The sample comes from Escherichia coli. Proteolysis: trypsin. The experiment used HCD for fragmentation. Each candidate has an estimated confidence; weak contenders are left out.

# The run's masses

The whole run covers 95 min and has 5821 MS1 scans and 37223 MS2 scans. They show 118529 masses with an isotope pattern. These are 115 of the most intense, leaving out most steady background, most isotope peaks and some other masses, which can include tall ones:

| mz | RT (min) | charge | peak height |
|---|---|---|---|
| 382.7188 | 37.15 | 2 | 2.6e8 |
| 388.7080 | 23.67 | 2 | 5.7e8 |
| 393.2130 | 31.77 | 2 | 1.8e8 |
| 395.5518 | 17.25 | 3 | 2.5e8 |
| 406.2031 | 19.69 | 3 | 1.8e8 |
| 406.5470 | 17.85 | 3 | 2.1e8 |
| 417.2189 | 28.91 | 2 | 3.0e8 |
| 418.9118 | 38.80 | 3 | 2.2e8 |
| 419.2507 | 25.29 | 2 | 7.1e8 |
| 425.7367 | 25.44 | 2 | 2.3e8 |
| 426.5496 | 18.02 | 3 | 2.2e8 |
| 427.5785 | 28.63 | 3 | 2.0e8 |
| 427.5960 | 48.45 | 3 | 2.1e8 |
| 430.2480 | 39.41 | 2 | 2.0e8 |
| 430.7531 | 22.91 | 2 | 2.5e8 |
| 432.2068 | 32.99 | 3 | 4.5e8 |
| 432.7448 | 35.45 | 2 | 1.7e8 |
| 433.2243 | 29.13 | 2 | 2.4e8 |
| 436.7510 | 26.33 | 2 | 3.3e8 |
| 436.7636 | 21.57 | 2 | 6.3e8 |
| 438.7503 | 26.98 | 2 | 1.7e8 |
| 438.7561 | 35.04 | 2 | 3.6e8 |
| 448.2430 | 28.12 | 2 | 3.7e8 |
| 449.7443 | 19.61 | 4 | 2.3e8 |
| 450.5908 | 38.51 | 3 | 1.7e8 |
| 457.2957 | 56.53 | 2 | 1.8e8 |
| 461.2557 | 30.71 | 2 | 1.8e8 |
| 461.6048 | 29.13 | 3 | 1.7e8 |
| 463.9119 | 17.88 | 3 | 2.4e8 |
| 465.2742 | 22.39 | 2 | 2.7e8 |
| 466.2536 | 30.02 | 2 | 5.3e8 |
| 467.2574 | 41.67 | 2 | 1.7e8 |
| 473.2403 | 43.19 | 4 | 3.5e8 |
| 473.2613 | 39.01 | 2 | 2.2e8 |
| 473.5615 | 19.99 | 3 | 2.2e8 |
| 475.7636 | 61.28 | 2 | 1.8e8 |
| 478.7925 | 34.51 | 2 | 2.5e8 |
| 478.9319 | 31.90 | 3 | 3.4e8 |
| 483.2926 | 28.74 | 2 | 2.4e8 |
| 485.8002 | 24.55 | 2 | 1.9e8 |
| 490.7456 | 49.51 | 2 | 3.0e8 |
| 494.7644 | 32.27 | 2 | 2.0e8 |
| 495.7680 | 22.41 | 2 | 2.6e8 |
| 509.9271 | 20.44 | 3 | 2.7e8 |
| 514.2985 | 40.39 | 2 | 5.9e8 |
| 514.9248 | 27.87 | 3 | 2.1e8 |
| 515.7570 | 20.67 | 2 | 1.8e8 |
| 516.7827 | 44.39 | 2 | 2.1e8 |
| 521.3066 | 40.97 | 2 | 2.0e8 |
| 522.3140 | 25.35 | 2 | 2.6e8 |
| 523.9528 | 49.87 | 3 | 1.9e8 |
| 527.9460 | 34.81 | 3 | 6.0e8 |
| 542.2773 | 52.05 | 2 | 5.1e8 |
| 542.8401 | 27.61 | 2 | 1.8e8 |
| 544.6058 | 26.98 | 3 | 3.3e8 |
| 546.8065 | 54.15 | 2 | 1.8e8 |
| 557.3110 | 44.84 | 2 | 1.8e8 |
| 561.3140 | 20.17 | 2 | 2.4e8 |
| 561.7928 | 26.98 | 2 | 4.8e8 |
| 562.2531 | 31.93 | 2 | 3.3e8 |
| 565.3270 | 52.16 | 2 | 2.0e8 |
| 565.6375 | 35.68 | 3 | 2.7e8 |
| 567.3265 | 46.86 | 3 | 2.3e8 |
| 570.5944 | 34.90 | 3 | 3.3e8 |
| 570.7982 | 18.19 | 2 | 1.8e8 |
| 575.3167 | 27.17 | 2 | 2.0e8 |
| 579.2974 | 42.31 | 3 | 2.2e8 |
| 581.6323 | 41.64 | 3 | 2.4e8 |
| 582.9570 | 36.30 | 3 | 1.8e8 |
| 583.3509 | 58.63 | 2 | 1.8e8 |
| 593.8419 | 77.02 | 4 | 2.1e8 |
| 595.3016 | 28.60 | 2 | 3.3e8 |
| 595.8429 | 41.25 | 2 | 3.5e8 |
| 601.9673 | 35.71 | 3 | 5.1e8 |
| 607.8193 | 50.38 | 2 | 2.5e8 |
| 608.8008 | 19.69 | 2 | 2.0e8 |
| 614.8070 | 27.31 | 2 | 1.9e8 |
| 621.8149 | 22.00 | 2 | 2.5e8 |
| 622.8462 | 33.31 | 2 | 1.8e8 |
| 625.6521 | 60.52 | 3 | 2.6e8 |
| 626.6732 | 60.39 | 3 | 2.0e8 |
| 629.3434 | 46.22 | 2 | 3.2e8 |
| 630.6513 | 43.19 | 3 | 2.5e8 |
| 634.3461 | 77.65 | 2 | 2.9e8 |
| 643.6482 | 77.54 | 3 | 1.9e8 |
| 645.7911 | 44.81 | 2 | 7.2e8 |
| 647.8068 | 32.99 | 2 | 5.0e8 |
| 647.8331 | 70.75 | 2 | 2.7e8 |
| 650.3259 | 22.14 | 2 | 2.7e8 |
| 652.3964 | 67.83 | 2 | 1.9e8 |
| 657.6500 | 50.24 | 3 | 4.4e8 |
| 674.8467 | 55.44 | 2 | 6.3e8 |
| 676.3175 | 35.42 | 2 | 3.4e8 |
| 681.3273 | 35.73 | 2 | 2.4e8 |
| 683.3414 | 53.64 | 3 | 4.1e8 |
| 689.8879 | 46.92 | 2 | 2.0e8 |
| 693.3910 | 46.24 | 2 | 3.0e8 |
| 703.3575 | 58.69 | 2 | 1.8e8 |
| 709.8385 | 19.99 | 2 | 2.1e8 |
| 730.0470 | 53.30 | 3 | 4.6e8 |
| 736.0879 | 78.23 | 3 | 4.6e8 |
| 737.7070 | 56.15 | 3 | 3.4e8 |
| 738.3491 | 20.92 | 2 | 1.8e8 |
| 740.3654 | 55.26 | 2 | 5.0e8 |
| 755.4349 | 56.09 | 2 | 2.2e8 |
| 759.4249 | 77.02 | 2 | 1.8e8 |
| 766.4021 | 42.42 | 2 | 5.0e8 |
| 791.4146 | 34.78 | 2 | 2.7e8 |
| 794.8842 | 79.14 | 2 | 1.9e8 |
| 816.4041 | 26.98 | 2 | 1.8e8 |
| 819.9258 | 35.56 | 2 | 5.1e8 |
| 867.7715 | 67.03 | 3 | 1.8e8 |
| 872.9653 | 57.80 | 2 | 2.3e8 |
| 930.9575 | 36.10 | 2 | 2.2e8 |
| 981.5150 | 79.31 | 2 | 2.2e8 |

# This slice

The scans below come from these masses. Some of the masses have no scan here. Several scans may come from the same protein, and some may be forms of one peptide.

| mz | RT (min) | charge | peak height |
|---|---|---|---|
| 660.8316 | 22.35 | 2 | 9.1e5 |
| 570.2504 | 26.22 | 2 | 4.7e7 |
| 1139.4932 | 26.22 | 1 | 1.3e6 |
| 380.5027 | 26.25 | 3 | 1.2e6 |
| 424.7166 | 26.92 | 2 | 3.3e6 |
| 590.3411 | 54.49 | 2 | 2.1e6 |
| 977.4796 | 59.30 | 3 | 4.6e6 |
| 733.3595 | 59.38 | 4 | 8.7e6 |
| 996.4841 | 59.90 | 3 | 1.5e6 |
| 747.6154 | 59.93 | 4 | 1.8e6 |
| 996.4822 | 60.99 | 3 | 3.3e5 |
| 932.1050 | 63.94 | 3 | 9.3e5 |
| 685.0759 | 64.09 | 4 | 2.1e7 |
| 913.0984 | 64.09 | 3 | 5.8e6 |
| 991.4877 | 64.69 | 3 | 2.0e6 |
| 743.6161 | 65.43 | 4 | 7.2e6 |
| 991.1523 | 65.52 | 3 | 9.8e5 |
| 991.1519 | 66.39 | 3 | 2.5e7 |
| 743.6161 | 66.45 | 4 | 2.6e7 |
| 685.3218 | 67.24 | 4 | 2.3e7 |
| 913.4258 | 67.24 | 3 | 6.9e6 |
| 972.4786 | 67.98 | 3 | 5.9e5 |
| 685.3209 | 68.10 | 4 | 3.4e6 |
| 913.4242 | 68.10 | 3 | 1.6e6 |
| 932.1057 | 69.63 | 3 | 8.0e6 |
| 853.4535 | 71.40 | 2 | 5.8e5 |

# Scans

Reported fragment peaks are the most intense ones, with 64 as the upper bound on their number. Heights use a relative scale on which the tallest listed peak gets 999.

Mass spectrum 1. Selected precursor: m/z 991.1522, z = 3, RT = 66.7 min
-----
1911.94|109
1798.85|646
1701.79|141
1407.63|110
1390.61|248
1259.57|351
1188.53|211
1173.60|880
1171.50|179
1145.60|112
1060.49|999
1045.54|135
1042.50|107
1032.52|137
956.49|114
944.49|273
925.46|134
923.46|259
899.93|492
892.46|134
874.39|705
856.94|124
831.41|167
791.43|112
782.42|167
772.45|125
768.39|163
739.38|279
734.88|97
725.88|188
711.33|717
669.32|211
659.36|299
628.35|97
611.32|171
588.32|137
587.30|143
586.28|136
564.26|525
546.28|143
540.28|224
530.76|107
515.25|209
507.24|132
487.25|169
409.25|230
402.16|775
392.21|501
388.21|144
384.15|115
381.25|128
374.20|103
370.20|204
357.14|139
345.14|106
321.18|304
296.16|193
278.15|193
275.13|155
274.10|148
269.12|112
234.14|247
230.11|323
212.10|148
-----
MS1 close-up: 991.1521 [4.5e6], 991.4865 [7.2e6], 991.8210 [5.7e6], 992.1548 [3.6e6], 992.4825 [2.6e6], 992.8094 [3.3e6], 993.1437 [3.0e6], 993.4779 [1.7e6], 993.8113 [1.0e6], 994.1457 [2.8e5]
Identified fragments:
- 234.14: y2 +SK
- 321.18: y3 +S
- 392.21: y4 +A
- 507.24: y5 +D
- 564.26: y6 +G
- 711.33: y7 +F
- 874.39: y8 +Y
- 1188.53: y10 +QW
- 1259.57: y11 +A
- 1390.61: y12 +M
- 1701.79: y15 +PTL
- 1798.85: y16 +P
- 899.93: y16^2
- 230.11: b2 +[Carbamidomethyl]-AT
- 402.16: b4 +GD
- 515.25: b5 +I
- 586.28: b6 +A
- 923.46: b9 +TVH
- 530.76: b10^2 +H
- 1173.60: b11 +L
- 587.30: b11^2
- 734.88: b14^2 +PPT
- 791.43: b15^2 +L
- 856.94: b16^2 +M
- 892.46: b17^2 +A
- 956.49: b18^2 +Q
- 1171.50: y10-NH3
- 212.10: b2-H2O
- 269.12: b3-H2O
- 384.15: b4-H2O
- 669.32: b7-H2O
- 768.39: b8-H2O
- 1042.50: b10-H2O
- 725.88: b14-H2O^2
- 782.42: b15-H2O^2
- 487.25: a5
- 1145.60: a11
- 274.10: int(TGD)
- 275.13: int(HH)
- 278.15: int(PPT-H2O)
- 296.16: int(PPT)
- 388.21: int(HHL)
- 540.28: int(PPTLM)
- 611.32: int(PPTLMA)
Rank 1: [Carbamidomethyl]-ATGDIATVHHLPPTLMAQWYFGDASSK (confidence 0.70) / something unlisted (confidence 0.30)
From: Outer membrane protein W (ompW, P0A915), if the peptide is right

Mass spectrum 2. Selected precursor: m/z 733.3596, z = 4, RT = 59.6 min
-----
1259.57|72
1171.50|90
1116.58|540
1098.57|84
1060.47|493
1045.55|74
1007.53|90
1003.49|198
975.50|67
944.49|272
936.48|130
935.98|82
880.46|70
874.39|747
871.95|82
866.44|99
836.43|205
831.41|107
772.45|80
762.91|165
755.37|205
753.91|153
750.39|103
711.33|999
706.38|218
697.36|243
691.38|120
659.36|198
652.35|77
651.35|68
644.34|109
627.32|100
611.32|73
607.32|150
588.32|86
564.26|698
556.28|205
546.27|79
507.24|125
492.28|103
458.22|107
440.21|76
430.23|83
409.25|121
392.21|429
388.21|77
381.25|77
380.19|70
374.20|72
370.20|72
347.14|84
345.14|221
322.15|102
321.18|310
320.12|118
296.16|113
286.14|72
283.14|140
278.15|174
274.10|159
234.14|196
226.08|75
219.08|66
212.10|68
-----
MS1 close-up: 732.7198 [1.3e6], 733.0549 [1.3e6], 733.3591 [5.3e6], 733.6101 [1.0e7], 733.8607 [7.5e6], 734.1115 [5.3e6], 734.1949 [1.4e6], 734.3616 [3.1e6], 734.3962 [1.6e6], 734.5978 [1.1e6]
Identified fragments:
- 234.14: y2 +SK
- 321.18: y3 +S
- 392.21: y4 +A
- 507.24: y5 +D
- 564.26: y6 +G
- 711.33: y7 +F
- 874.39: y8 +Y
- 1060.47: y9 +W
- 1259.57: y11 +AQ
- 345.14: b4
- 458.22: b5 +I
- 866.44: b9
- 1003.49: b10 +H
- 1116.58: b11 +L
- 607.32: b12^2 +P
- 706.38: b14^2 +PT
- 762.91: b15^2 +L
- 836.43: b16^2 +M[Oxidation]
- 871.95: b17^2 +A
- 935.98: b18^2 +Q
- 374.20: y4-H2O
- 1171.50: y10-NH3
- 212.10: b3-H2O
- 440.21: b5-H2O
- 1098.57: b11-H2O
- 697.36: b14-H2O^2
- 753.91: b15-H2O^2
- 430.23: a5
- 975.50: a10
- 219.08: int(M[Oxidation]A)
- 274.10: int(TGD)
- 278.15: int(PPT-H2O)
- 286.14: int(GDI)
- 296.16: int(PPT)
- 320.12: int(FGD)
- 347.14: int(M[Oxidation]AQ)
- 388.21: int(HHL)
- 409.25: int(LPPT)
- 556.28: int(PPTLM[Oxidation])
- 627.32: int(PPTLM[Oxidation]A)
- 936.48: b18^2 13C
Rank 1: ATGDIATVHHLPPTLM[Oxidation]AQWYFGDASSK (confidence 0.99)
From: Outer membrane protein W (ompW, P0A915)

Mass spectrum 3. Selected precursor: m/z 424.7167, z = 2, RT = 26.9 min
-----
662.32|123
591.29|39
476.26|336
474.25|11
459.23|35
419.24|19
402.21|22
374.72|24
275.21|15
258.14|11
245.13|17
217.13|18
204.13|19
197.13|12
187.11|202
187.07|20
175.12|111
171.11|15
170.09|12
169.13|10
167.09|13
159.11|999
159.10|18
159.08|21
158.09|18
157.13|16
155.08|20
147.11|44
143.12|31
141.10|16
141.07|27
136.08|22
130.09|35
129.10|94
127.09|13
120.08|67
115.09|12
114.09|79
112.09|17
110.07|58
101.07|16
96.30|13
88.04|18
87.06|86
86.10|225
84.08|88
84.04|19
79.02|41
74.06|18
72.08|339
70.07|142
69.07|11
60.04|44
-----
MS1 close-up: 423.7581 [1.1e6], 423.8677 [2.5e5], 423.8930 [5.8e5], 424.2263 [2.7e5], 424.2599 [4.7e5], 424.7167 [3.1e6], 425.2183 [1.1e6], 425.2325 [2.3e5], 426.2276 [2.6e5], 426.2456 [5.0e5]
Identified fragments:
- 175.12: y1 +R
- 419.24: y3 +PF
- 476.26: y4 +G
- 591.29: y5 +D
- 662.32: y6 +A
- 187.11: b2 +SV
- 258.14: b3 +A
- 158.09: y1-NH3
- 402.21: y3-NH3
- 459.23: y4-NH3
- 60.04: a1
- 159.11: a2
- 127.09: int(GP-CO)
- 143.12: int(VA-CO)
- 155.08: int(GP)
- 159.08: int(AD-CO)
- 171.11: int(VA)
- 187.07: int(AD)
- 217.13: int(PF-CO)
- 245.13: int(PF)
- 70.07: immonium P
- 72.08: immonium V
- 88.04: immonium D
- 112.09: immonium R-NH3
- 120.08: immonium F
Rank 1: SVADGPFR (confidence 0.99)
From: HTH-type transcriptional repressor PurR (purR, P0ACP8)

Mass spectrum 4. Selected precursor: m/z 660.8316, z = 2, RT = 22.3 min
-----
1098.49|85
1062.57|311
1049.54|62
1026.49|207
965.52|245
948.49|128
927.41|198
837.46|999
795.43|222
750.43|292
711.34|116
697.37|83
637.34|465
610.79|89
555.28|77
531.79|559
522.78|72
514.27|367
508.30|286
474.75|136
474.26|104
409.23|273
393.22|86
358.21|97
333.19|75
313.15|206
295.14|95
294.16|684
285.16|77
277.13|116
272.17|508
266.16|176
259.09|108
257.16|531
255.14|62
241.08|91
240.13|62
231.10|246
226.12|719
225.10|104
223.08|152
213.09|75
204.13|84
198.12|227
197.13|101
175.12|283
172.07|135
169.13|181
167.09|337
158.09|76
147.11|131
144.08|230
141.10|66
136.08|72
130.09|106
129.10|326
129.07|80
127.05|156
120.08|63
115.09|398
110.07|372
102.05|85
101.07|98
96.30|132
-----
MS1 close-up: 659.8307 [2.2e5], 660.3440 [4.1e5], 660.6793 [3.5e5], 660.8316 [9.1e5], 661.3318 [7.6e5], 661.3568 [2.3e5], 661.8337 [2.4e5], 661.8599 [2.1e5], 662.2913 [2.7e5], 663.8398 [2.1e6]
Identified fragments:
- 175.12: y1 +R
- 272.17: y2 +P
- 409.23: y3 +H
- 508.30: y4 +V
- 637.34: y5 +E
- 750.43: y6 +I
- 837.46: y7 +S
- 965.52: y8 +Q
- 1062.57: y9 +P
- 531.79: y9^2
- 259.09: b2 +EE
- 158.09: y1-NH3
- 255.14: y2-NH3
- 948.49: y8-NH3
- 474.26: y8-H2O^2
- 474.75: y8-NH3^2
- 522.78: y9-H2O^2
- 241.08: b2-H2O
- 102.05: a1
- 231.10: a2
- 198.12: int(PQ-CO)
- 226.12: int(PQ)
- 295.14: int(PQS-H2O)
- 313.15: int(PQS)
- 555.28: int(PQSIE)
- 101.07: immonium Q
- 110.07: immonium H
Rank 1: EEPQSIEVHPR (confidence 0.99)
From: HTH-type transcriptional repressor PurR (purR, P0ACP8)

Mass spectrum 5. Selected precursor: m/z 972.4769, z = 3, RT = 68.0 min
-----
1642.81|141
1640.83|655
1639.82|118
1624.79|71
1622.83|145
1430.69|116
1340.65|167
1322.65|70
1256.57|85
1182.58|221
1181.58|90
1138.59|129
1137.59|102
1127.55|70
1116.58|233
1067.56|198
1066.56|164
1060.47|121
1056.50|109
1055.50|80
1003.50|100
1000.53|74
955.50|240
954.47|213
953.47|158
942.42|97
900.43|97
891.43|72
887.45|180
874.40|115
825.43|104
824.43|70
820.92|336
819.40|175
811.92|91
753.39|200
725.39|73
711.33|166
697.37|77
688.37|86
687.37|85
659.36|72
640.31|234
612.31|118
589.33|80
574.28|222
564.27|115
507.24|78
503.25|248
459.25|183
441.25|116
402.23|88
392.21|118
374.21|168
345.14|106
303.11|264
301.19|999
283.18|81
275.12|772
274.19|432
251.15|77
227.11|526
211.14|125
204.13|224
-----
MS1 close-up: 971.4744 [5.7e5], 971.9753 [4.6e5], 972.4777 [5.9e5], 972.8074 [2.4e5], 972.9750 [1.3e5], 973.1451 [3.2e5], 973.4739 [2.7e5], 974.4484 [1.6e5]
Identified fragments:
- 392.21: y4
- 507.24: y5 +D
- 564.27: y6 +G
- 711.33: y7 +F
- 874.40: y8 +Y
- 1060.47: y9 +W
- 345.14: b4
- 1003.50: b10
- 1116.58: b11 +L
- 374.21: y4-H2O
- 697.37: b14-H2O^2
Rank 1: ATGDIATVHHLPPTLMAQWYFGDASSK at M+1 (confidence 0.65) / ATGDIATVHHLPPTLMAQ[Deamidated]WYFGDASSK (confidence 0.20) / something unlisted (confidence 0.15)
From: Outer membrane protein W (ompW, P0A915)

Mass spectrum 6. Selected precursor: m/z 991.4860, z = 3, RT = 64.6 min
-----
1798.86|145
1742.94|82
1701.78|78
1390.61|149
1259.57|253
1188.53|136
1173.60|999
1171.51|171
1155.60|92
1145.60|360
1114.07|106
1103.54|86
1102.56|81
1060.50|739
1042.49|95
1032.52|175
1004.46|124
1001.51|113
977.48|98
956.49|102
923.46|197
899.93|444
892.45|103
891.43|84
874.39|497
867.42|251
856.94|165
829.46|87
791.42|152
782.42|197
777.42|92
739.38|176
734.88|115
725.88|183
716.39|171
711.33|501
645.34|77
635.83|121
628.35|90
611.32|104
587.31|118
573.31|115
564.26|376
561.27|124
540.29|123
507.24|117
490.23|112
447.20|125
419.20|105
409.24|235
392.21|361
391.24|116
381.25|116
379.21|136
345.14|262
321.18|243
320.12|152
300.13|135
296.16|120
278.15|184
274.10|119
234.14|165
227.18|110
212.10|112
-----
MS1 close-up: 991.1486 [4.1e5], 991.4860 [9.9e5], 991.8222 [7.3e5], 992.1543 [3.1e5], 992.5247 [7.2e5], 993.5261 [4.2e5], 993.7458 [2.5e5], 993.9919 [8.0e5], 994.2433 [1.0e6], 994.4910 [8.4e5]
Identified fragments: no ion series assigned
Rank 1: none found

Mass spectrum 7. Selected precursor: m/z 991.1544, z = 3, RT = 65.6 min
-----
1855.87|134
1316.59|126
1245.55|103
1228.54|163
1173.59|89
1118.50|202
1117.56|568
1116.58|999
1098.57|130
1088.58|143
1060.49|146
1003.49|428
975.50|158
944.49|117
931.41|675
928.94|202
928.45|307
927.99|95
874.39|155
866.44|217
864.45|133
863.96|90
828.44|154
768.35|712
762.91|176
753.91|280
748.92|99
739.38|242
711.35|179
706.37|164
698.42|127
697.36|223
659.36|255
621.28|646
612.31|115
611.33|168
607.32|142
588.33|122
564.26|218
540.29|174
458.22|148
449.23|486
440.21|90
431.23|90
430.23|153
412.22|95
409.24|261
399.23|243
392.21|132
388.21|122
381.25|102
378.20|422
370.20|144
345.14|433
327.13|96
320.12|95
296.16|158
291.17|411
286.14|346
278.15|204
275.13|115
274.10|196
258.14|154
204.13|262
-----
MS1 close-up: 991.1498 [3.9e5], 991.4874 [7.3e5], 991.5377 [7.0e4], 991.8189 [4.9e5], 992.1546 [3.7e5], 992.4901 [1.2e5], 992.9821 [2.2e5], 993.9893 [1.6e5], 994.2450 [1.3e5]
Identified fragments: no ion series assigned
Rank 1: no confident match

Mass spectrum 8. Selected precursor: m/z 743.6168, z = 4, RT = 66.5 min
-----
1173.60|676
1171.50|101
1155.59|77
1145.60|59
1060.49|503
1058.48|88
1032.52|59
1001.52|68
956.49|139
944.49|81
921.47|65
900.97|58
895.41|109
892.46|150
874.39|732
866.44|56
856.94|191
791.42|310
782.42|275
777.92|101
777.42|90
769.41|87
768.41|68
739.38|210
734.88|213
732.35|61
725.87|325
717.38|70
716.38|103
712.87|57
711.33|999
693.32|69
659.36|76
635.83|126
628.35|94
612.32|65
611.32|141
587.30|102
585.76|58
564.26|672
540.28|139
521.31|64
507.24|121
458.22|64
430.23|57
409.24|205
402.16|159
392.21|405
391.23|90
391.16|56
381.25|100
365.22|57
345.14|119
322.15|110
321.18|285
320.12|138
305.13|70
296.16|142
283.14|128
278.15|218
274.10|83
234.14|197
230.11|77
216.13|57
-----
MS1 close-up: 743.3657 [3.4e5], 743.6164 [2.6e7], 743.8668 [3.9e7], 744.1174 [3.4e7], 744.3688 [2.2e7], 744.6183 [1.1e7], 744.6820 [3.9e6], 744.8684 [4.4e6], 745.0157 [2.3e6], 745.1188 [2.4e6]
Identified fragments: no ion series assigned
Rank 1: unknown

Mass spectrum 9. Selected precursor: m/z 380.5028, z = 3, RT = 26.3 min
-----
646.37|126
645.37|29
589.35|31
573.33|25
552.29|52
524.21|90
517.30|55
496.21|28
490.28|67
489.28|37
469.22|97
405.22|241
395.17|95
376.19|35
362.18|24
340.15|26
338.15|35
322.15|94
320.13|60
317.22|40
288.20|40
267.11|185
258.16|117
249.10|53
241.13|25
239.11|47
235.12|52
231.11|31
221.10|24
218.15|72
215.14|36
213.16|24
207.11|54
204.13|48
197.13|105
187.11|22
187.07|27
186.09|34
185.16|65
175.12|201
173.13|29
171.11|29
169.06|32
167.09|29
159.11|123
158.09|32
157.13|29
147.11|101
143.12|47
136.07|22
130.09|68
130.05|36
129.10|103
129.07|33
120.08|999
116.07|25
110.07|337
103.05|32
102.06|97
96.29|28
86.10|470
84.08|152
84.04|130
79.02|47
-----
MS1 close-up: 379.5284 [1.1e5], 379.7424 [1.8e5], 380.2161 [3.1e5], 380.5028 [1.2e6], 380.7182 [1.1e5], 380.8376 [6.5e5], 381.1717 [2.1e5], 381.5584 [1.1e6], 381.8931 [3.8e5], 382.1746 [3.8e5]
Identified fragments:
- 175.12: y1 +R
- 322.15: y2 +M[Oxidation]
- 469.22: y3 +F
- 267.11: b2 +HE
- 338.15: b3 +A
- 395.17: b4 +G
- 524.21: b5 +E
- 158.09: y1-NH3
- 258.16: y2-CH4SO
- 405.22: y3-CH4SO
- 552.29: y4-CH4SO
- 249.10: b2-H2O
- 320.13: b3-H2O
- 239.11: a2
- 496.21: a5
- 129.07: int(AG)
- 169.06: int(GE-H2O)
- 187.07: int(GE)
- 84.04: immonium E-H2O
- 102.06: immonium E
- 110.07: immonium H
- 120.08: immonium F
Rank 1: HEAGEFFM[Oxidation]R (confidence 0.99)
From: Outer membrane protein W (ompW, P0A915)

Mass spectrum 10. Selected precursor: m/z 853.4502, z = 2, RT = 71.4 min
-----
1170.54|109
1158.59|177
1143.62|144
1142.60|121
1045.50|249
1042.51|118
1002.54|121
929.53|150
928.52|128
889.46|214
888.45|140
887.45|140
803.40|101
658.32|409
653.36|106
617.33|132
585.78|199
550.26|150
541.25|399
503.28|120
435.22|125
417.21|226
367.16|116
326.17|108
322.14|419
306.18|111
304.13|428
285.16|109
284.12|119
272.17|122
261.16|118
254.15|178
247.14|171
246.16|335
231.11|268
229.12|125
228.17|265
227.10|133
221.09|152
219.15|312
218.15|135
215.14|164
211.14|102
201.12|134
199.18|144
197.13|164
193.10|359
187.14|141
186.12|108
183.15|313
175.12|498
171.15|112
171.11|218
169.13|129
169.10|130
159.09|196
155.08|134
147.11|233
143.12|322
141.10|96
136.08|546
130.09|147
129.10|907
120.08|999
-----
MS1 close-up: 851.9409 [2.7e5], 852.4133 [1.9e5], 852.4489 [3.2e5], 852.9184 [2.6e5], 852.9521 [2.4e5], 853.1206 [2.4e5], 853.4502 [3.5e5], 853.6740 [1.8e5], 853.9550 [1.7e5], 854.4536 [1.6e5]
Identified fragments:
- 147.11: y1 +K
- 503.28: y4 +NLE
- 617.33: y5 +N
- 803.40: y6 +W
- 1045.50: y9 +GNA
- 1158.59: y10 +L
- 221.09: b2 +GY
- 322.14: b3 +T
- 435.22: b4 +L
- 129.10: y1-H2O
- 130.09: y1-NH3
- 304.13: b3-H2O
- 417.21: b4-H2O
- 193.10: a2
- 285.16: int(LGN)
- 136.08: immonium Y
- 159.09: immonium W
Rank 1: GYTLILGNAWNNLEK (confidence 0.99)
From: HTH-type transcriptional repressor PurR (purR, P0ACP8)

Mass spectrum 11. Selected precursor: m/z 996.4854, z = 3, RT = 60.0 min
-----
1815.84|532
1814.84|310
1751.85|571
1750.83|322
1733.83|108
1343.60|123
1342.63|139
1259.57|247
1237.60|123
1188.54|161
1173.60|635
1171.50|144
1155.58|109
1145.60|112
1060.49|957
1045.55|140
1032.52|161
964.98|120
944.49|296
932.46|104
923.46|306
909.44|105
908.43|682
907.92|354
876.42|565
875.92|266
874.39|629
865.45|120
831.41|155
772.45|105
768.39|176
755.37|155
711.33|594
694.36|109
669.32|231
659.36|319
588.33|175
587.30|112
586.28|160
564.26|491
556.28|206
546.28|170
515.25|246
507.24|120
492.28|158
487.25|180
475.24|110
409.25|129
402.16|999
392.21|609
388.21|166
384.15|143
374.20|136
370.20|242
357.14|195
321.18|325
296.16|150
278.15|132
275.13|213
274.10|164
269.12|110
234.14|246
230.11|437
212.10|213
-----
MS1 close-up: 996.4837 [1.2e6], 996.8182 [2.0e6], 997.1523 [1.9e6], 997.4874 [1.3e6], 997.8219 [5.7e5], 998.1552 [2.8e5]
Compared with scan 2, the neutral mass is about 57.03 Da heavier. Shared peaks include that scan's y2, y3, y4, y5, y6, y7, y8 and y11. Moved by the same mass: scan 2's b4 to 402.16, b5 to 515.25, b9 to 923.46, b11 to 1173.60.
Identified fragments:
- 234.14: y2 +SK
- 321.18: y3 +S
- 392.21: y4 +A
- 507.24: y5 +D
- 564.26: y6 +G
- 711.33: y7 +F
- 874.39: y8 +Y
- 1259.57: y11 +AQW
- 1814.84: y16
- 907.92: y16^2
- 230.11: b2 +[Carbamidomethyl]-AT
- 402.16: b4 +GD
- 515.25: b5 +I
- 586.28: b6 +A
- 923.46: b9 +TVH
- 1173.60: b11 +HL
- 587.30: b11^2
- 374.20: y4-H2O
- 1171.50: y10-NH3
- 1750.83: y16-CH4SO
- 875.92: y16-CH4SO^2
- 212.10: b2-H2O
- 269.12: b3-H2O
- 384.15: b4-H2O
- 669.32: b7-H2O
- 768.39: b8-H2O
- 487.25: a5
- 1145.60: a11
- 274.10: int(TGD)
- 275.13: int(HH)
- 278.15: int(PPT-H2O)
- 296.16: int(PPT)
- 388.21: int(HHL)
- 475.24: int(TVHH)
- 556.28: int(PPTLM[Oxidation])
- 908.43: y16^2 13C
- 1751.85: y16-CH4SO 13C
- 1815.84: y16 13C
Rank 1: [Carbamidomethyl]-ATGDIATVHHLPPTLM[Oxidation]AQWYFGDASSK (confidence 0.70) / something unlisted (confidence 0.30)
From: Outer membrane protein W (ompW, P0A915), if the peptide is right

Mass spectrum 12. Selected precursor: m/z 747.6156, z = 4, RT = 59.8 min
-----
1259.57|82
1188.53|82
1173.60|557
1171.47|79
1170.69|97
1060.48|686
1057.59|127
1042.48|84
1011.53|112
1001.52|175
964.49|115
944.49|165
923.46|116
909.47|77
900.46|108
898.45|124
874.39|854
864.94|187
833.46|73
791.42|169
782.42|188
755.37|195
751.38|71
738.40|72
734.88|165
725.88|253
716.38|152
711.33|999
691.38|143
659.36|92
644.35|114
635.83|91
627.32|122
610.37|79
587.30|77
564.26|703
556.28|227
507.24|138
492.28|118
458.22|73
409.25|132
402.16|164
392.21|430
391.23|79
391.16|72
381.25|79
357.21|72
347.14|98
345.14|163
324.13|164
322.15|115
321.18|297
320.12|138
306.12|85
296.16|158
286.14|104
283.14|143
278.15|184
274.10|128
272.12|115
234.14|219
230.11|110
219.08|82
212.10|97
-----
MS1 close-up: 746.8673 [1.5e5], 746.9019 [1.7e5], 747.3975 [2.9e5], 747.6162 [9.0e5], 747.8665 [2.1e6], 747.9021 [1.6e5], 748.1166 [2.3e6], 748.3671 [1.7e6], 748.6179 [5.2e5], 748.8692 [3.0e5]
Identified fragments:
- 234.14: y2 +SK
- 321.18: y3 +S
- 392.21: y4 +A
- 507.24: y5 +D
- 564.26: y6 +G
- 711.33: y7 +F
- 874.39: y8 +Y
- 1060.48: y9 +W
- 1188.53: y10 +Q
- 1259.57: y11 +A
- 230.11: b3 +ATG
- 345.14: b4 +D
- 458.22: b5 +I
- 923.46: b9
- 1173.60: b11 +HL
- 587.30: b11^2
- 635.83: b12^2 +P
- 734.88: b14^2 +PT
- 791.42: b15^2 +L
- 864.94: b16^2 +M[Oxidation]
- 900.46: b17^2 +A
- 964.49: b18^2 +Q
- 212.10: b3-H2O
- 725.88: b14-H2O^2
- 782.42: b15-H2O^2
- 219.08: int(M[Oxidation]A)
- 274.10: int(TGD)
- 278.15: int(PPT-H2O)
- 286.14: int(GDI)
- 296.16: int(PPT)
- 320.12: int(FGD)
- 347.14: int(M[Oxidation]AQ)
- 391.16: int(FGDA)
- 409.25: int(LPPT)
- 556.28: int(PPTLM[Oxidation])
- 627.32: int(PPTLM[Oxidation]A)
Rank 1: ATGDIATVH[Carbamidomethyl]HLPPTLM[Oxidation]AQWYFGDASSK (confidence 0.45) / ATGDIATVHH[Carbamidomethyl]LPPTLM[Oxidation]AQWYFGDASSK (confidence 0.10) / [Carbamidomethyl]-ATGDIATVHHLPPTLM[Oxidation]AQWYFGDASSK (confidence 0.05) / something unlisted (confidence 0.40)
From: Outer membrane protein W (ompW, P0A915), if the peptide is right

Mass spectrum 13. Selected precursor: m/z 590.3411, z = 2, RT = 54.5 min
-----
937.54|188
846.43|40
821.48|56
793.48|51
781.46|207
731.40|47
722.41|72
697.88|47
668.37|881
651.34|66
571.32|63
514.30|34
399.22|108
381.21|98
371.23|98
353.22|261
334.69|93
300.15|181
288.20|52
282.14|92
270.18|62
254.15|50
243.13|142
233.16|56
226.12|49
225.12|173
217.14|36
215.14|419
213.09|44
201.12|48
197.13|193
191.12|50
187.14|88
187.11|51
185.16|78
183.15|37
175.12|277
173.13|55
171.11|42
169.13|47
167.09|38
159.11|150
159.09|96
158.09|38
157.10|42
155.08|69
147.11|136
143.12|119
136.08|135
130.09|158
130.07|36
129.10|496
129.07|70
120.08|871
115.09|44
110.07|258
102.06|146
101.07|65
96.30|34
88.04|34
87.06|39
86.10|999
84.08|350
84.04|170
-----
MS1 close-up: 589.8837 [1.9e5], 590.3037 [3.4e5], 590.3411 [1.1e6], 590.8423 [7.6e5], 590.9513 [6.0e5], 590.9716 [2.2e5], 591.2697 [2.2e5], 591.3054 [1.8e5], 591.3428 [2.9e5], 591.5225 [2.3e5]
Identified fragments:
- 175.12: y1 +R
- 514.30: y4 +PLE
- 571.32: y5 +G
- 668.37: y6 +P
- 334.69: y6^2
- 781.46: y7 +I
- 937.54: y9 +GV
- 243.13: b2 +EI
- 300.15: b3 +G
- 399.22: b4 +V
- 158.09: y1-NH3
- 651.34: y6-NH3
- 225.12: b2-H2O
- 282.14: b3-H2O
- 381.21: b4-H2O
- 102.06: a1
- 215.14: a2
- 371.23: a4
- 129.10: int(GV-CO)
- 143.12: int(IG-CO)
- 155.08: int(PG)
- 157.10: int(GV)
- 171.11: int(IG)
- 270.18: int(IGV)
- 84.04: immonium E-H2O
- 86.10: immonium L/I
Rank 1: EIGVIPGPLER (confidence 0.99)
From: HTH-type transcriptional repressor PurR (purR, P0ACP8)

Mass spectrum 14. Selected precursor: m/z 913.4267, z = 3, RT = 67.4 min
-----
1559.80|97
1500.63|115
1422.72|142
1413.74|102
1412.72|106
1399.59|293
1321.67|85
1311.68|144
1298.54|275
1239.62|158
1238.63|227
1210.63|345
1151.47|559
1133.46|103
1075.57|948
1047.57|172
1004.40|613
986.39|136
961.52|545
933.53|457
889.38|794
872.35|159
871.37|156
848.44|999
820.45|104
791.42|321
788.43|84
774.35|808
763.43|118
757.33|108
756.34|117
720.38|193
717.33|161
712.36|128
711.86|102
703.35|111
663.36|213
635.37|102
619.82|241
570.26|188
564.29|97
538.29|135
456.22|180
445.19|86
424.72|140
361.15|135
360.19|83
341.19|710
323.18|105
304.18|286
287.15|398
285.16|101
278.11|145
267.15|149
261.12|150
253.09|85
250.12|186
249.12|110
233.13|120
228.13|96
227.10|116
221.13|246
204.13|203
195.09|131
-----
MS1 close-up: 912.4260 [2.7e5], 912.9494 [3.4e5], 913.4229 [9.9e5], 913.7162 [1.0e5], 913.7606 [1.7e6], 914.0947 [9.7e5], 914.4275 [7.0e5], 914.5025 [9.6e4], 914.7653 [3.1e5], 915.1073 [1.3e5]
Identified fragments:
- 204.13: y2 +GK
- 341.19: y3 +H
- 456.22: y4 +D
- 570.26: y5 +N
- 717.33: y6 +F
- 774.35: y7 +G
- 889.38: y8 +N[Deamidated]
- 445.19: y8^2
- 1004.40: y9 +D
- 1151.47: y10 +F
- 1298.54: y11 +F
- 1399.59: y12 +T
- 1500.63: y13 +T
- 304.18: b2 +FR
- 564.29: b4 +PY
- 663.36: b5 +V
- 720.38: b6 +G
- 791.42: b7 +A
- 848.44: b8 +G
- 424.72: b8^2
- 961.52: b9 +I
- 1075.57: b10 +N
- 538.29: b10^2
- 1238.63: b11 +Y
- 619.82: b11^2
- 756.34: y7-H2O
- 871.37: y8-H2O
- 872.35: y8-NH3
- 986.39: y9-H2O
- 1133.46: y10-H2O
- 287.15: b2-NH3
- 323.18: b5-H2O^2
- 703.35: b6-NH3
- 1321.67: b12-H2O
- 1422.72: b13-H2O
- 711.86: b13-H2O^2
- 635.37: a5
- 763.43: a7
- 820.45: a8
- 933.53: a9
- 1047.57: a10
- 1210.63: a11
- 195.09: int(HG)
- 221.13: int(TF-CO)
- 228.13: int(IN)
- 233.13: int(PY-CO)
- 249.12: int(TF)
- 250.12: int(NY-CO)
- 253.09: int(DH)
- 261.12: int(PY)
- 278.11: int(NY)
- 285.16: int(GIN)
- 360.19: int(PYV)
- 712.36: b13-H2O^2 13C
Rank 1: FRPYVGAGINYTTFFDN[Deamidated]GFNDHGK (confidence 0.99)
From: Outer membrane protein W (ompW, P0A915)

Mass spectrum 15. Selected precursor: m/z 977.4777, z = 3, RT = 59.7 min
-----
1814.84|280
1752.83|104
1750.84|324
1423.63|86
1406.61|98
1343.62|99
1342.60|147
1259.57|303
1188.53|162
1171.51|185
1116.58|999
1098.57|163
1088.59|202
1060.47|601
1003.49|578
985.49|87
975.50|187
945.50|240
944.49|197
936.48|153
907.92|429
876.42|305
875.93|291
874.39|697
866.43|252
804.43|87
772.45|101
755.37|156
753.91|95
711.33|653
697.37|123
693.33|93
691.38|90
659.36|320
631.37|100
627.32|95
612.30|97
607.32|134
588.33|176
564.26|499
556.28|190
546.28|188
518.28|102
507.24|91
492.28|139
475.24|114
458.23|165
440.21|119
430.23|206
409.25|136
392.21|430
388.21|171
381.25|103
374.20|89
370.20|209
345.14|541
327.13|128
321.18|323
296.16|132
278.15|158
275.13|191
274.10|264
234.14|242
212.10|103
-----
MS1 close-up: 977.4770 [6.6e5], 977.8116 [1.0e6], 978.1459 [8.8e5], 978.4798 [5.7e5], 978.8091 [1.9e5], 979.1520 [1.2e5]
Same neutral mass as scan 2, at another charge and at about the same time. The peaks in common include scan 2's y3, y4, y5, y6, y7, y8, y9 and y11.
Identified fragments:
- 234.14: y2 +SK
- 321.18: y3 +S
- 392.21: y4 +A
- 507.24: y5 +D
- 564.26: y6 +G
- 711.33: y7 +F
- 874.39: y8 +Y
- 1060.47: y9 +W
- 1188.53: y10 +Q
- 1259.57: y11 +A
- 1406.61: y12 +M[Oxidation]
- 1814.84: y16
- 907.92: y16^2
- 345.14: b4
- 458.23: b5 +I
- 866.43: b9
- 1003.49: b10 +H
- 1116.58: b11 +L
- 607.32: b12^2 +P
- 374.20: y4-H2O
- 693.33: y7-H2O
- 1171.51: y10-NH3
- 1342.60: y12-CH4SO
- 1750.84: y16-CH4SO
- 875.93: y16-CH4SO^2
- 212.10: b3-H2O
- 327.13: b4-H2O
- 440.21: b5-H2O
- 985.49: b10-H2O
- 1098.57: b11-H2O
- 697.37: b14-H2O^2
- 753.91: b15-H2O^2
- 430.23: a5
- 975.50: a10
- 274.10: int(TGD)
- 275.13: int(HH)
- 278.15: int(PPT-H2O)
- 296.16: int(PPT)
- 388.21: int(HHL)
- 475.24: int(TVHH)
- 556.28: int(PPTLM[Oxidation])
- 627.32: int(PPTLM[Oxidation]A)
Rank 1: ATGDIATVHHLPPTLM[Oxidation]AQWYFGDASSK (confidence 0.99)
From: Outer membrane protein W (ompW, P0A915)

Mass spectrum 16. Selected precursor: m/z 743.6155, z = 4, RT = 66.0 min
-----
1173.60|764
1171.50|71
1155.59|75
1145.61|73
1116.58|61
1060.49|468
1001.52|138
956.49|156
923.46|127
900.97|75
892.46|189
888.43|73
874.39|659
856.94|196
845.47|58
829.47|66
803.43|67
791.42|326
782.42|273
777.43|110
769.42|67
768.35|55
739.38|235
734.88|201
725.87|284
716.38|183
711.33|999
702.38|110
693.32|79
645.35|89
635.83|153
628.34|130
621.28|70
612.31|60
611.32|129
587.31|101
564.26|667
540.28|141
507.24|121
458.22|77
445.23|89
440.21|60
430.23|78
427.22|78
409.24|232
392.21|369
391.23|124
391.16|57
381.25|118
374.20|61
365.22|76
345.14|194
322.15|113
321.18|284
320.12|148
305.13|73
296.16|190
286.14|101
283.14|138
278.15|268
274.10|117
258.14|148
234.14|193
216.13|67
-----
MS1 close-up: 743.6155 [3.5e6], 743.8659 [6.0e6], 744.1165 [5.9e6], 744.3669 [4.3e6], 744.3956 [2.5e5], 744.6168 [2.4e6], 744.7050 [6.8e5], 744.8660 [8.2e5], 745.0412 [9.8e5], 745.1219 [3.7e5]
Against scan 15, this peptide measures about 41.02 Da heavier. Recurring here: scan 15's b5, y2, y3, y4, y5, y6, y7 and y8.
Identified fragments:
- 234.14: y2 +SK
- 321.18: y3 +S
- 392.21: y4 +A
- 507.24: y5 +D
- 564.26: y6 +G
- 711.33: y7 +F
- 874.39: y8 +Y
- 345.14: b4
- 458.22: b5 +I
- 923.46: b9
- 1173.60: b11 +HL
- 587.31: b11^2
- 635.83: b12^2 +P
- 734.88: b14^2 +PT
- 791.42: b15^2 +L
- 856.94: b16^2 +M
- 892.46: b17^2 +A
- 956.49: b18^2 +Q
- 216.13: y2-H2O
- 374.20: y4-H2O
- 693.32: y7-H2O
- 1171.50: y10-NH3
- 621.28: y11-H2O^2
- 440.21: b5-H2O
- 1155.59: b11-H2O
- 725.87: b14-H2O^2
- 782.42: b15-H2O^2
- 430.23: a5
- 1145.61: a11
- 274.10: int(TGD)
- 278.15: int(PPT-H2O)
- 286.14: int(GDI)
- 296.16: int(PPT)
- 320.12: int(FGD)
- 391.16: int(FGDA)
- 409.24: int(LPPT)
- 445.23: int(H[Carbamidomethyl]HL)
- 540.28: int(PPTLM)
- 611.32: int(PPTLMA)
Rank 1: ATGDIATVH[Carbamidomethyl]HLPPTLMAQWYFGDASSK (confidence 0.60) / ATGDIATVHH[Carbamidomethyl]LPPTLMAQWYFGDASSK (confidence 0.10) / something unlisted (confidence 0.30)
From: Outer membrane protein W (ompW, P0A915), if the peptide is right

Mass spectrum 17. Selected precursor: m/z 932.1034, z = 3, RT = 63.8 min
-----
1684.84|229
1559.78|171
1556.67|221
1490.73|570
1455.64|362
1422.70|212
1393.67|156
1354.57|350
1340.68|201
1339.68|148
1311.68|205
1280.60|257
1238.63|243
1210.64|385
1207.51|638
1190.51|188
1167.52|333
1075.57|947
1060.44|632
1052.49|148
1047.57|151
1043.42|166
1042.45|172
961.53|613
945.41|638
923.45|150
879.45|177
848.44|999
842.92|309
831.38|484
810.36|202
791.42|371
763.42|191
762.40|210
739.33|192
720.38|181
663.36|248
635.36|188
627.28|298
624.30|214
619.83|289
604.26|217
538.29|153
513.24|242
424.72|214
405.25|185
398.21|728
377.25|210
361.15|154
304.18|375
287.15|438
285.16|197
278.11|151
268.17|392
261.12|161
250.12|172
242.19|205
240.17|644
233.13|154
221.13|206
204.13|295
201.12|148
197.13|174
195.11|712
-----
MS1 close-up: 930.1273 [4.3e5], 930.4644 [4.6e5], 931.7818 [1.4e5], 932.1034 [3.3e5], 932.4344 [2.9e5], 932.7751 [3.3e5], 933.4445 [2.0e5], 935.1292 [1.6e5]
Compared with scan 14, the neutral mass is about 56.03 Da heavier. The peaks in common include scan 14's b8, b8^2, b9, b10, b10^2, b11, b11^2 and y2. Moved by the same mass: scan 14's y8 to 945.41, y9 to 1060.44, y10 to 1207.51, y11 to 1354.57, y12 to 1455.64.
Identified fragments:
- 204.13: y2 +GK
- 398.21: y3 +H[Carbamidomethyl]
- 513.24: y4 +D
- 627.28: y5 +N
- 831.38: y7 +GF
- 945.41: y8 +N
- 1060.44: y9 +D
- 1207.51: y10 +F
- 604.26: y10^2
- 1354.57: y11 +F
- 1455.64: y12 +T
- 1556.67: y13 +T
- 304.18: b2 +FR
- 663.36: b5 +PYV
- 720.38: b6 +G
- 791.42: b7 +A
- 848.44: b8 +G
- 424.72: b8^2
- 961.53: b9 +I
- 1075.57: b10 +N
- 538.29: b10^2
- 1238.63: b11 +Y
- 619.83: b11^2
- 1339.68: b12 +T
- 1042.45: y9-H2O
- 1043.42: y9-NH3
- 287.15: b2-NH3
- 1422.70: b13-H2O
- 635.36: a5
- 1047.57: a10
- 1210.64: a11
- 1311.68: a12
- 233.13: int(PY-CO)
- 250.12: int(NY-CO)
- 261.12: int(PY)
- 278.11: int(NY)
- 285.16: int(GIN)
- 1340.68: b12 13C
Rank 1: FRPYVGAGINYTTFFDNGFNDH[Carbamidomethyl]GK (confidence 0.70) / something unlisted (confidence 0.30)
From: Outer membrane protein W (ompW, P0A915), if the peptide is right

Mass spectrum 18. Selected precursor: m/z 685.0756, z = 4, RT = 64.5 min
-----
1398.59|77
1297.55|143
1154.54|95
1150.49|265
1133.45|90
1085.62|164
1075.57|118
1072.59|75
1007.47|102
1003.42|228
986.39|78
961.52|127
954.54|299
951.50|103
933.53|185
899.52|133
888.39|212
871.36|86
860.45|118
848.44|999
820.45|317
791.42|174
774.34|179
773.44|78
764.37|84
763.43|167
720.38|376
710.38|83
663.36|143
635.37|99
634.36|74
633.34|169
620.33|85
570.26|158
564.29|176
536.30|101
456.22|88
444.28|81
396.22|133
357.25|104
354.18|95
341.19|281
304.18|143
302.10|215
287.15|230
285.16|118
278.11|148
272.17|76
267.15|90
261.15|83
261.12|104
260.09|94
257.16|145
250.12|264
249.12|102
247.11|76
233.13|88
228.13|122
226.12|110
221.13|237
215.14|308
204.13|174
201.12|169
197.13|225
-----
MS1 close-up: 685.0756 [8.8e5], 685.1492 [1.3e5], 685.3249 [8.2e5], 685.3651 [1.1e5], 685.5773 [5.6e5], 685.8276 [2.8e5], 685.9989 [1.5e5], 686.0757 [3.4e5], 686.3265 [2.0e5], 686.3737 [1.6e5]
Compared with scan 14, this peptide measures about 0.98 Da lighter. The peaks in common include scan 14's b8, b9, b10, y2, y3, y4, y5 and y7. Shifted by that mass: that scan's y8 to 888.39, y9 to 1003.42, y10 to 1150.49, y11 to 1297.55, y12 to 1398.59.
Identified fragments:
- 204.13: y2 +GK
- 341.19: y3 +H
- 456.22: y4 +D
- 570.26: y5 +N
- 774.34: y7 +GF
- 888.39: y8 +N
- 1003.42: y9 +D
- 1150.49: y10 +F
- 1297.55: y11 +F
- 1398.59: y12 +T
- 304.18: b2 +FR
- 564.29: b4 +PY
- 663.36: b5 +V
- 720.38: b6 +G
- 791.42: b7 +A
- 396.22: b7^2
- 848.44: b8 +G
- 961.52: b9 +I
- 1075.57: b10 +N
- 871.36: y8-NH3
- 986.39: y9-NH3
- 1133.45: y10-NH3
- 287.15: b2-NH3
- 536.30: a4
- 763.43: a7
- 820.45: a8
- 933.53: a9
- 221.13: int(TF-CO)
- 228.13: int(IN)
- 233.13: int(PY-CO)
- 249.12: int(TF)
- 250.12: int(NY-CO)
- 261.12: int(PY)
- 278.11: int(NY)
- 285.16: int(GIN)
Rank 1: FRPYVGAGINYTTFFDNGFNDHGK (confidence 0.99)
From: Outer membrane protein W (ompW, P0A915)

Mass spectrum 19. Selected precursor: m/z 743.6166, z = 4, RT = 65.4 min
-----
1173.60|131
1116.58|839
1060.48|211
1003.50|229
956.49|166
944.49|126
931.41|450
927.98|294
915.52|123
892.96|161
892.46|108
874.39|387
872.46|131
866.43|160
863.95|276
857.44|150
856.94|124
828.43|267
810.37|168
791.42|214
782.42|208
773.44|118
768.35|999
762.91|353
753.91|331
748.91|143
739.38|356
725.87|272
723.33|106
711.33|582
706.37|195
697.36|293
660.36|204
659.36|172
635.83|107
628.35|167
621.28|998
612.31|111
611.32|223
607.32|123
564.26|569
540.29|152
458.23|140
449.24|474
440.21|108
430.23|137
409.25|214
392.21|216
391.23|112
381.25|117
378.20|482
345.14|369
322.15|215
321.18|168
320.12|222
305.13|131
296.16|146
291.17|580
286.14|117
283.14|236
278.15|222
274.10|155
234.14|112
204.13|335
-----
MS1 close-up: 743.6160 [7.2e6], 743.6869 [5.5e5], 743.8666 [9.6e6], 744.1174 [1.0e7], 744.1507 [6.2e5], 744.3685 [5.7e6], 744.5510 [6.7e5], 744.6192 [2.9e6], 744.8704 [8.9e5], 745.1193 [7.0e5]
Identified fragments: no ion series assigned
Rank 1: unknown

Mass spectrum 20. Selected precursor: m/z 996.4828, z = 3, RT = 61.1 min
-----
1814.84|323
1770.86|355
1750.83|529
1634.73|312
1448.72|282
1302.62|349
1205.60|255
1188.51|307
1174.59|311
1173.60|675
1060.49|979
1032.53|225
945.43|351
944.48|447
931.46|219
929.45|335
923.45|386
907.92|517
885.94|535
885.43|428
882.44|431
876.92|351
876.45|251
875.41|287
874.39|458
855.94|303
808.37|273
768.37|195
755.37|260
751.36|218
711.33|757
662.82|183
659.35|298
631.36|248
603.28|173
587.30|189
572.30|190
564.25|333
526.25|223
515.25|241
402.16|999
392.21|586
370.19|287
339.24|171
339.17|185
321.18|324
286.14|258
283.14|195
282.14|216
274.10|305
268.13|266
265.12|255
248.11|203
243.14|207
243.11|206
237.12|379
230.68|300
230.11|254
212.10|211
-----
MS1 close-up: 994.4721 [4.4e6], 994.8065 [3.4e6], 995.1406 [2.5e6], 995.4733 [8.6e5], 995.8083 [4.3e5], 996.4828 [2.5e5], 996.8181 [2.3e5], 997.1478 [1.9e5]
Identified fragments:
- 321.18: y3 +SSK
- 392.21: y4 +A
- 711.33: y7 +FGD
- 874.39: y8 +Y
- 1060.49: y9 +W
- 1188.51: y10 +Q
- 1814.84: y16
- 907.92: y16^2
- 230.11: b2 +[Carbamidomethyl]-AT
- 402.16: b4 +GD
- 515.25: b5 +I
- 923.45: b9
- 1173.60: b11 +HL
- 587.30: b11^2
- 212.10: b2-H2O
- 855.94: b16-H2O^2
- 274.10: int(TGD)
- 286.14: int(GDI)
Rank 1: [Carbamidomethyl]-ATGDIATVHHLPPTLM[Oxidation]AQWYFGDASSK (confidence 0.35) / something unlisted (confidence 0.65)
From: Outer membrane protein W (ompW, P0A915), if the peptide is right

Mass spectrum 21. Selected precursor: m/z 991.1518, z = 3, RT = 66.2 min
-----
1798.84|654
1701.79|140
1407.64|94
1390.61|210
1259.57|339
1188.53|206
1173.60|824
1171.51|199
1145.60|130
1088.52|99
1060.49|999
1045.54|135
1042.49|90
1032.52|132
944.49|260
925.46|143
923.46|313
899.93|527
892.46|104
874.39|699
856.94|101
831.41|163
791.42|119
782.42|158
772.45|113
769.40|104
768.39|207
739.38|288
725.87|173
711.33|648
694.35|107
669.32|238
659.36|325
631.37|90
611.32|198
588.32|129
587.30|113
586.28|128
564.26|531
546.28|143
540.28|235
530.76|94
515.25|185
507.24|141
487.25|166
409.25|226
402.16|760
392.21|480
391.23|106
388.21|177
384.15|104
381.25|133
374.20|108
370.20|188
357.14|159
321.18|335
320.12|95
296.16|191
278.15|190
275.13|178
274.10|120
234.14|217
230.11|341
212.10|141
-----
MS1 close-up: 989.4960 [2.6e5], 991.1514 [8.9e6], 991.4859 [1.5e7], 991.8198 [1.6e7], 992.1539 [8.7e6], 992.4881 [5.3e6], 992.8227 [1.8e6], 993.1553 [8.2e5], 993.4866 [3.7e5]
Relative to scan 15, this peptide measures about 41.02 Da heavier. The peaks in common include scan 15's y3, y4, y5, y6, y7, y8, y10 and y11.
Identified fragments:
- 234.14: y2 +SK
- 321.18: y3 +S
- 392.21: y4 +A
- 507.24: y5 +D
- 564.26: y6 +G
- 711.33: y7 +F
- 874.39: y8 +Y
- 1188.53: y10 +QW
- 1259.57: y11 +A
- 1390.61: y12 +M
- 1701.79: y15 +PTL
- 1798.84: y16 +P
- 899.93: y16^2
- 230.11: b2 +[Carbamidomethyl]-AT
- 402.16: b4 +GD
- 515.25: b5 +I
- 586.28: b6 +A
- 923.46: b9 +TVH
- 530.76: b10^2 +H
- 1173.60: b11 +L
- 587.30: b11^2
- 791.42: b15^2
- 856.94: b16^2 +M
- 892.46: b17^2 +A
- 1171.51: y10-NH3
- 212.10: b2-H2O
- 384.15: b4-H2O
- 669.32: b7-H2O
- 768.39: b8-H2O
- 725.87: b14-H2O^2
- 782.42: b15-H2O^2
- 487.25: a5
- 1145.60: a11
- 274.10: int(TGD)
- 275.13: int(HH)
- 278.15: int(PPT-H2O)
- 296.16: int(PPT)
- 320.12: int(FGD)
- 388.21: int(HHL)
- 540.28: int(PPTLM)
- 611.32: int(PPTLMA)
Rank 1: [Carbamidomethyl]-ATGDIATVHHLPPTLMAQWYFGDASSK (confidence 0.70) / something unlisted (confidence 0.30)
From: Outer membrane protein W (ompW, P0A915), if the peptide is right

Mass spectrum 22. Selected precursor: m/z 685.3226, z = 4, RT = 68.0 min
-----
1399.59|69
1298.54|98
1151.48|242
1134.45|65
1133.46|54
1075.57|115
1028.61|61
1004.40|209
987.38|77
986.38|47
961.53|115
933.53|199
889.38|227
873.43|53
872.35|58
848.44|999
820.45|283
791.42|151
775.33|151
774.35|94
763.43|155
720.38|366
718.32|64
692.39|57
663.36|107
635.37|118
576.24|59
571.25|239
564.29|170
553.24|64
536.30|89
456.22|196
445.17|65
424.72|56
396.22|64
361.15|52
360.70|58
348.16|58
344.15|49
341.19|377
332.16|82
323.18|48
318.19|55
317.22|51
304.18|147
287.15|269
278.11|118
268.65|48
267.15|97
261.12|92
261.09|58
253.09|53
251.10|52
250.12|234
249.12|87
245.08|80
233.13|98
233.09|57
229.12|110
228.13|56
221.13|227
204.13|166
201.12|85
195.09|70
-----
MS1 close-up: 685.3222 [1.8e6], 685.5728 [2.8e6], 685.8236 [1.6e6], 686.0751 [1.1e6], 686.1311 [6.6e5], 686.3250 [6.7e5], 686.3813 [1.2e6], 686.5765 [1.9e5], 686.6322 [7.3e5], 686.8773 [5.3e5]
Same neutral mass as scan 14, at another charge. A modification may sit on another residue here, which would move the fragments between the two sites. Shared peaks include that scan's y2, y3, y4, y8, y9, y10, y11 and y12.
Identified fragments:
- 204.13: y2 +GK
- 341.19: y3 +H
- 456.22: y4 +D
- 571.25: y5 +N[Deamidated]
- 718.32: y6 +F
- 775.33: y7 +G
- 889.38: y8 +N
- 1004.40: y9 +D
- 1151.48: y10 +F
- 576.24: y10^2
- 1298.54: y11 +F
- 1399.59: y12 +T
- 304.18: b2 +FR
- 564.29: b4 +PY
- 663.36: b5 +V
- 720.38: b6 +G
- 360.70: b6^2
- 791.42: b7 +A
- 396.22: b7^2
- 848.44: b8 +G
- 424.72: b8^2
- 961.53: b9 +I
- 1075.57: b10 +N
- 553.24: y5-H2O
- 872.35: y8-NH3
- 987.38: y9-NH3
- 1133.46: y10-H2O
- 1134.45: y10-NH3
- 287.15: b2-NH3
- 323.18: b5-H2O^2
- 536.30: a4
- 635.37: a5
- 692.39: a6
- 763.43: a7
- 820.45: a8
- 933.53: a9
- 195.09: int(HG)
- 221.13: int(TF-CO)
- 228.13: int(IN)
- 233.13: int(PY-CO)
- 249.12: int(TF)
- 250.12: int(NY-CO)
- 253.09: int(DH)
- 261.12: int(PY)
- 278.11: int(NY)
Rank 1: FRPYVGAGINYTTFFDNGFN[Deamidated]DHGK (confidence 0.98)
From: Outer membrane protein W (ompW, P0A915)

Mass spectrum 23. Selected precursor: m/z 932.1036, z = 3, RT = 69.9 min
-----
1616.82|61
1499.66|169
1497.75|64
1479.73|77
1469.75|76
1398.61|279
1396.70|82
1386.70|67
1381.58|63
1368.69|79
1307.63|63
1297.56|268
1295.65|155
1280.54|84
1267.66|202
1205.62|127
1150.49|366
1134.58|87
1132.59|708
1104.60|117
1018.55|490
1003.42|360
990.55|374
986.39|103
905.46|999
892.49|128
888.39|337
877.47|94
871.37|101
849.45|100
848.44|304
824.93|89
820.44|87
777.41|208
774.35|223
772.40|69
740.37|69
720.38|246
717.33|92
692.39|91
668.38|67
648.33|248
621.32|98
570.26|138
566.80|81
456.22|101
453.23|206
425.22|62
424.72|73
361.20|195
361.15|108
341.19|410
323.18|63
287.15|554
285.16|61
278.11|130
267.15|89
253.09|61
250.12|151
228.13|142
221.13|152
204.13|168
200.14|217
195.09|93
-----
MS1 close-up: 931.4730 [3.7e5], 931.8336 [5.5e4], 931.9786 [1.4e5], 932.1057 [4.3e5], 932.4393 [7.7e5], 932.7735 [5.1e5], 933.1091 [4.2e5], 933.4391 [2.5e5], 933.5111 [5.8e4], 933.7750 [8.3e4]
Compared with scan 18, the neutral mass is about 57.02 Da heavier. The peaks in common include scan 18's y4, y5, y7, y8, y9, y10, y11 and y12. Shifted by that mass: that scan's b2 to 361.20, b4 to 621.32, b5 to 720.38, b6 to 777.41, b7 to 848.44.
Identified fragments:
- 204.13: y2 +GK
- 341.19: y3 +H
- 456.22: y4 +D
- 570.26: y5 +N
- 717.33: y6 +F
- 774.35: y7 +G
- 888.39: y8 +N
- 1003.42: y9 +D
- 1150.49: y10 +F
- 1297.56: y11 +F
- 1398.61: y12 +T
- 1499.66: y13 +T
- 361.20: b2 +[Carbamidomethyl]-FR
- 621.32: b4 +PY
- 720.38: b5 +V
- 777.41: b6 +G
- 848.44: b7 +A
- 424.72: b7^2
- 905.46: b8 +G
- 453.23: b8^2
- 1018.55: b9 +I
- 1132.59: b10 +N
- 566.80: b10^2
- 1295.65: b11 +Y
- 648.33: b11^2
- 1396.70: b12 +T
- 1497.75: b13 +T
- 323.18: y3-H2O
- 871.37: y8-NH3
- 986.39: y9-NH3
- 1280.54: y11-NH3
- 1381.58: y12-NH3
- 1479.73: b13-H2O
- 740.37: b13-H2O^2
- 820.44: a7
- 877.47: a8
- 990.55: a9
- 1104.60: a10
- 1267.66: a11
- 1469.75: a13
- 195.09: int(HG)
- 200.14: int(IN-CO)
- 228.13: int(IN)
- 250.12: int(NY-CO)
- 253.09: int(DH)
- 278.11: int(NY)
- 285.16: int(GIN)
Rank 1: [Carbamidomethyl]-FRPYVGAGINYTTFFDNGFNDHGK (confidence 0.60) / something unlisted (confidence 0.40)
From: Outer membrane protein W (ompW, P0A915), if the peptide is right

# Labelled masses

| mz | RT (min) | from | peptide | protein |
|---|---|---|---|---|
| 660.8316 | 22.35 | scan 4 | EEPQSIEVHPR | purR |
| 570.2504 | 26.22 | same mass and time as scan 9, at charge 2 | HEAGEFFM[Oxidation]R | ompW |
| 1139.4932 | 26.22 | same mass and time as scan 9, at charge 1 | HEAGEFFM[Oxidation]R | ompW |
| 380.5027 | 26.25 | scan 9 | HEAGEFFM[Oxidation]R | ompW |
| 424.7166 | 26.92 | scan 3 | SVADGPFR | purR |
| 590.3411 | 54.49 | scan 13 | EIGVIPGPLER | purR |
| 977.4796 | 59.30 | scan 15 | ATGDIATVHHLPPTLM[Oxidation]AQWYFGDASSK | ompW |
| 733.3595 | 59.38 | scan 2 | ATGDIATVHHLPPTLM[Oxidation]AQWYFGDASSK | ompW |
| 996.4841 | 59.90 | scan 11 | [Carbamidomethyl]-ATGDIATVHHLPPTLM[Oxidation]AQWYFGDASSK (uncertain) | ompW, if the peptide is right |
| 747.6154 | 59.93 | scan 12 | ATGDIATVH[Carbamidomethyl]HLPPTLM[Oxidation]AQWYFGDASSK (only a guess) | ompW, if the peptide is right |
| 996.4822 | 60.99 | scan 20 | [Carbamidomethyl]-ATGDIATVHHLPPTLM[Oxidation]AQWYFGDASSK (only a guess) | ompW, if the peptide is right |
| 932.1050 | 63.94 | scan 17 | FRPYVGAGINYTTFFDNGFNDH[Carbamidomethyl]GK (uncertain) | ompW, if the peptide is right |
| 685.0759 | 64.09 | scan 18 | FRPYVGAGINYTTFFDNGFNDHGK | ompW |
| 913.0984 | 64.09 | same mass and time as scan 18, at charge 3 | FRPYVGAGINYTTFFDNGFNDHGK | ompW |
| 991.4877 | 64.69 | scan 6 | unassigned | - |
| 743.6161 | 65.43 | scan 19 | unassigned | - |
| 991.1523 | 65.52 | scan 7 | unassigned | - |
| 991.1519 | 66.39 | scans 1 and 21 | [Carbamidomethyl]-ATGDIATVHHLPPTLMAQWYFGDASSK (uncertain) | ompW, if the peptide is right |
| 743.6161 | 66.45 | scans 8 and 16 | ATGDIATVH[Carbamidomethyl]HLPPTLMAQWYFGDASSK (uncertain) | ompW, if the peptide is right |
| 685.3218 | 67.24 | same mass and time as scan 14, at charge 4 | FRPYVGAGINYTTFFDN[Deamidated]GFNDHGK | ompW |
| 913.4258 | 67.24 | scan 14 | FRPYVGAGINYTTFFDN[Deamidated]GFNDHGK | ompW |
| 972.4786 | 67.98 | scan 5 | ATGDIATVHHLPPTLMAQWYFGDASSK at M+1 (uncertain) | ompW |
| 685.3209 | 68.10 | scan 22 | FRPYVGAGINYTTFFDNGFN[Deamidated]DHGK | ompW |
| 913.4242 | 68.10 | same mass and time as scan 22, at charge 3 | FRPYVGAGINYTTFFDNGFN[Deamidated]DHGK | ompW |
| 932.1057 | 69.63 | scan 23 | [Carbamidomethyl]-FRPYVGAGINYTTFFDNGFNDHGK (uncertain) | ompW, if the peptide is right |
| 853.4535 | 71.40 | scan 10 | GYTLILGNAWNNLEK | purR |

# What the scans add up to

- Scans 2, 5, 9, 14, 15, 18 and 22: 3 peptides of Outer membrane protein W (ompW, P0A915). These scans cover residues 22-30 and 90-140 of its 212 residues. Scans 1, 11, 12, 16, 17, 20, 21 and 23 may belong here too.
- Scans 3, 4, 10 and 13: 4 peptides of HTH-type transcriptional repressor PurR (purR, P0ACP8). These scans cover residues 89-103, 180-190, 314-324 and 330-337 of its 341 residues.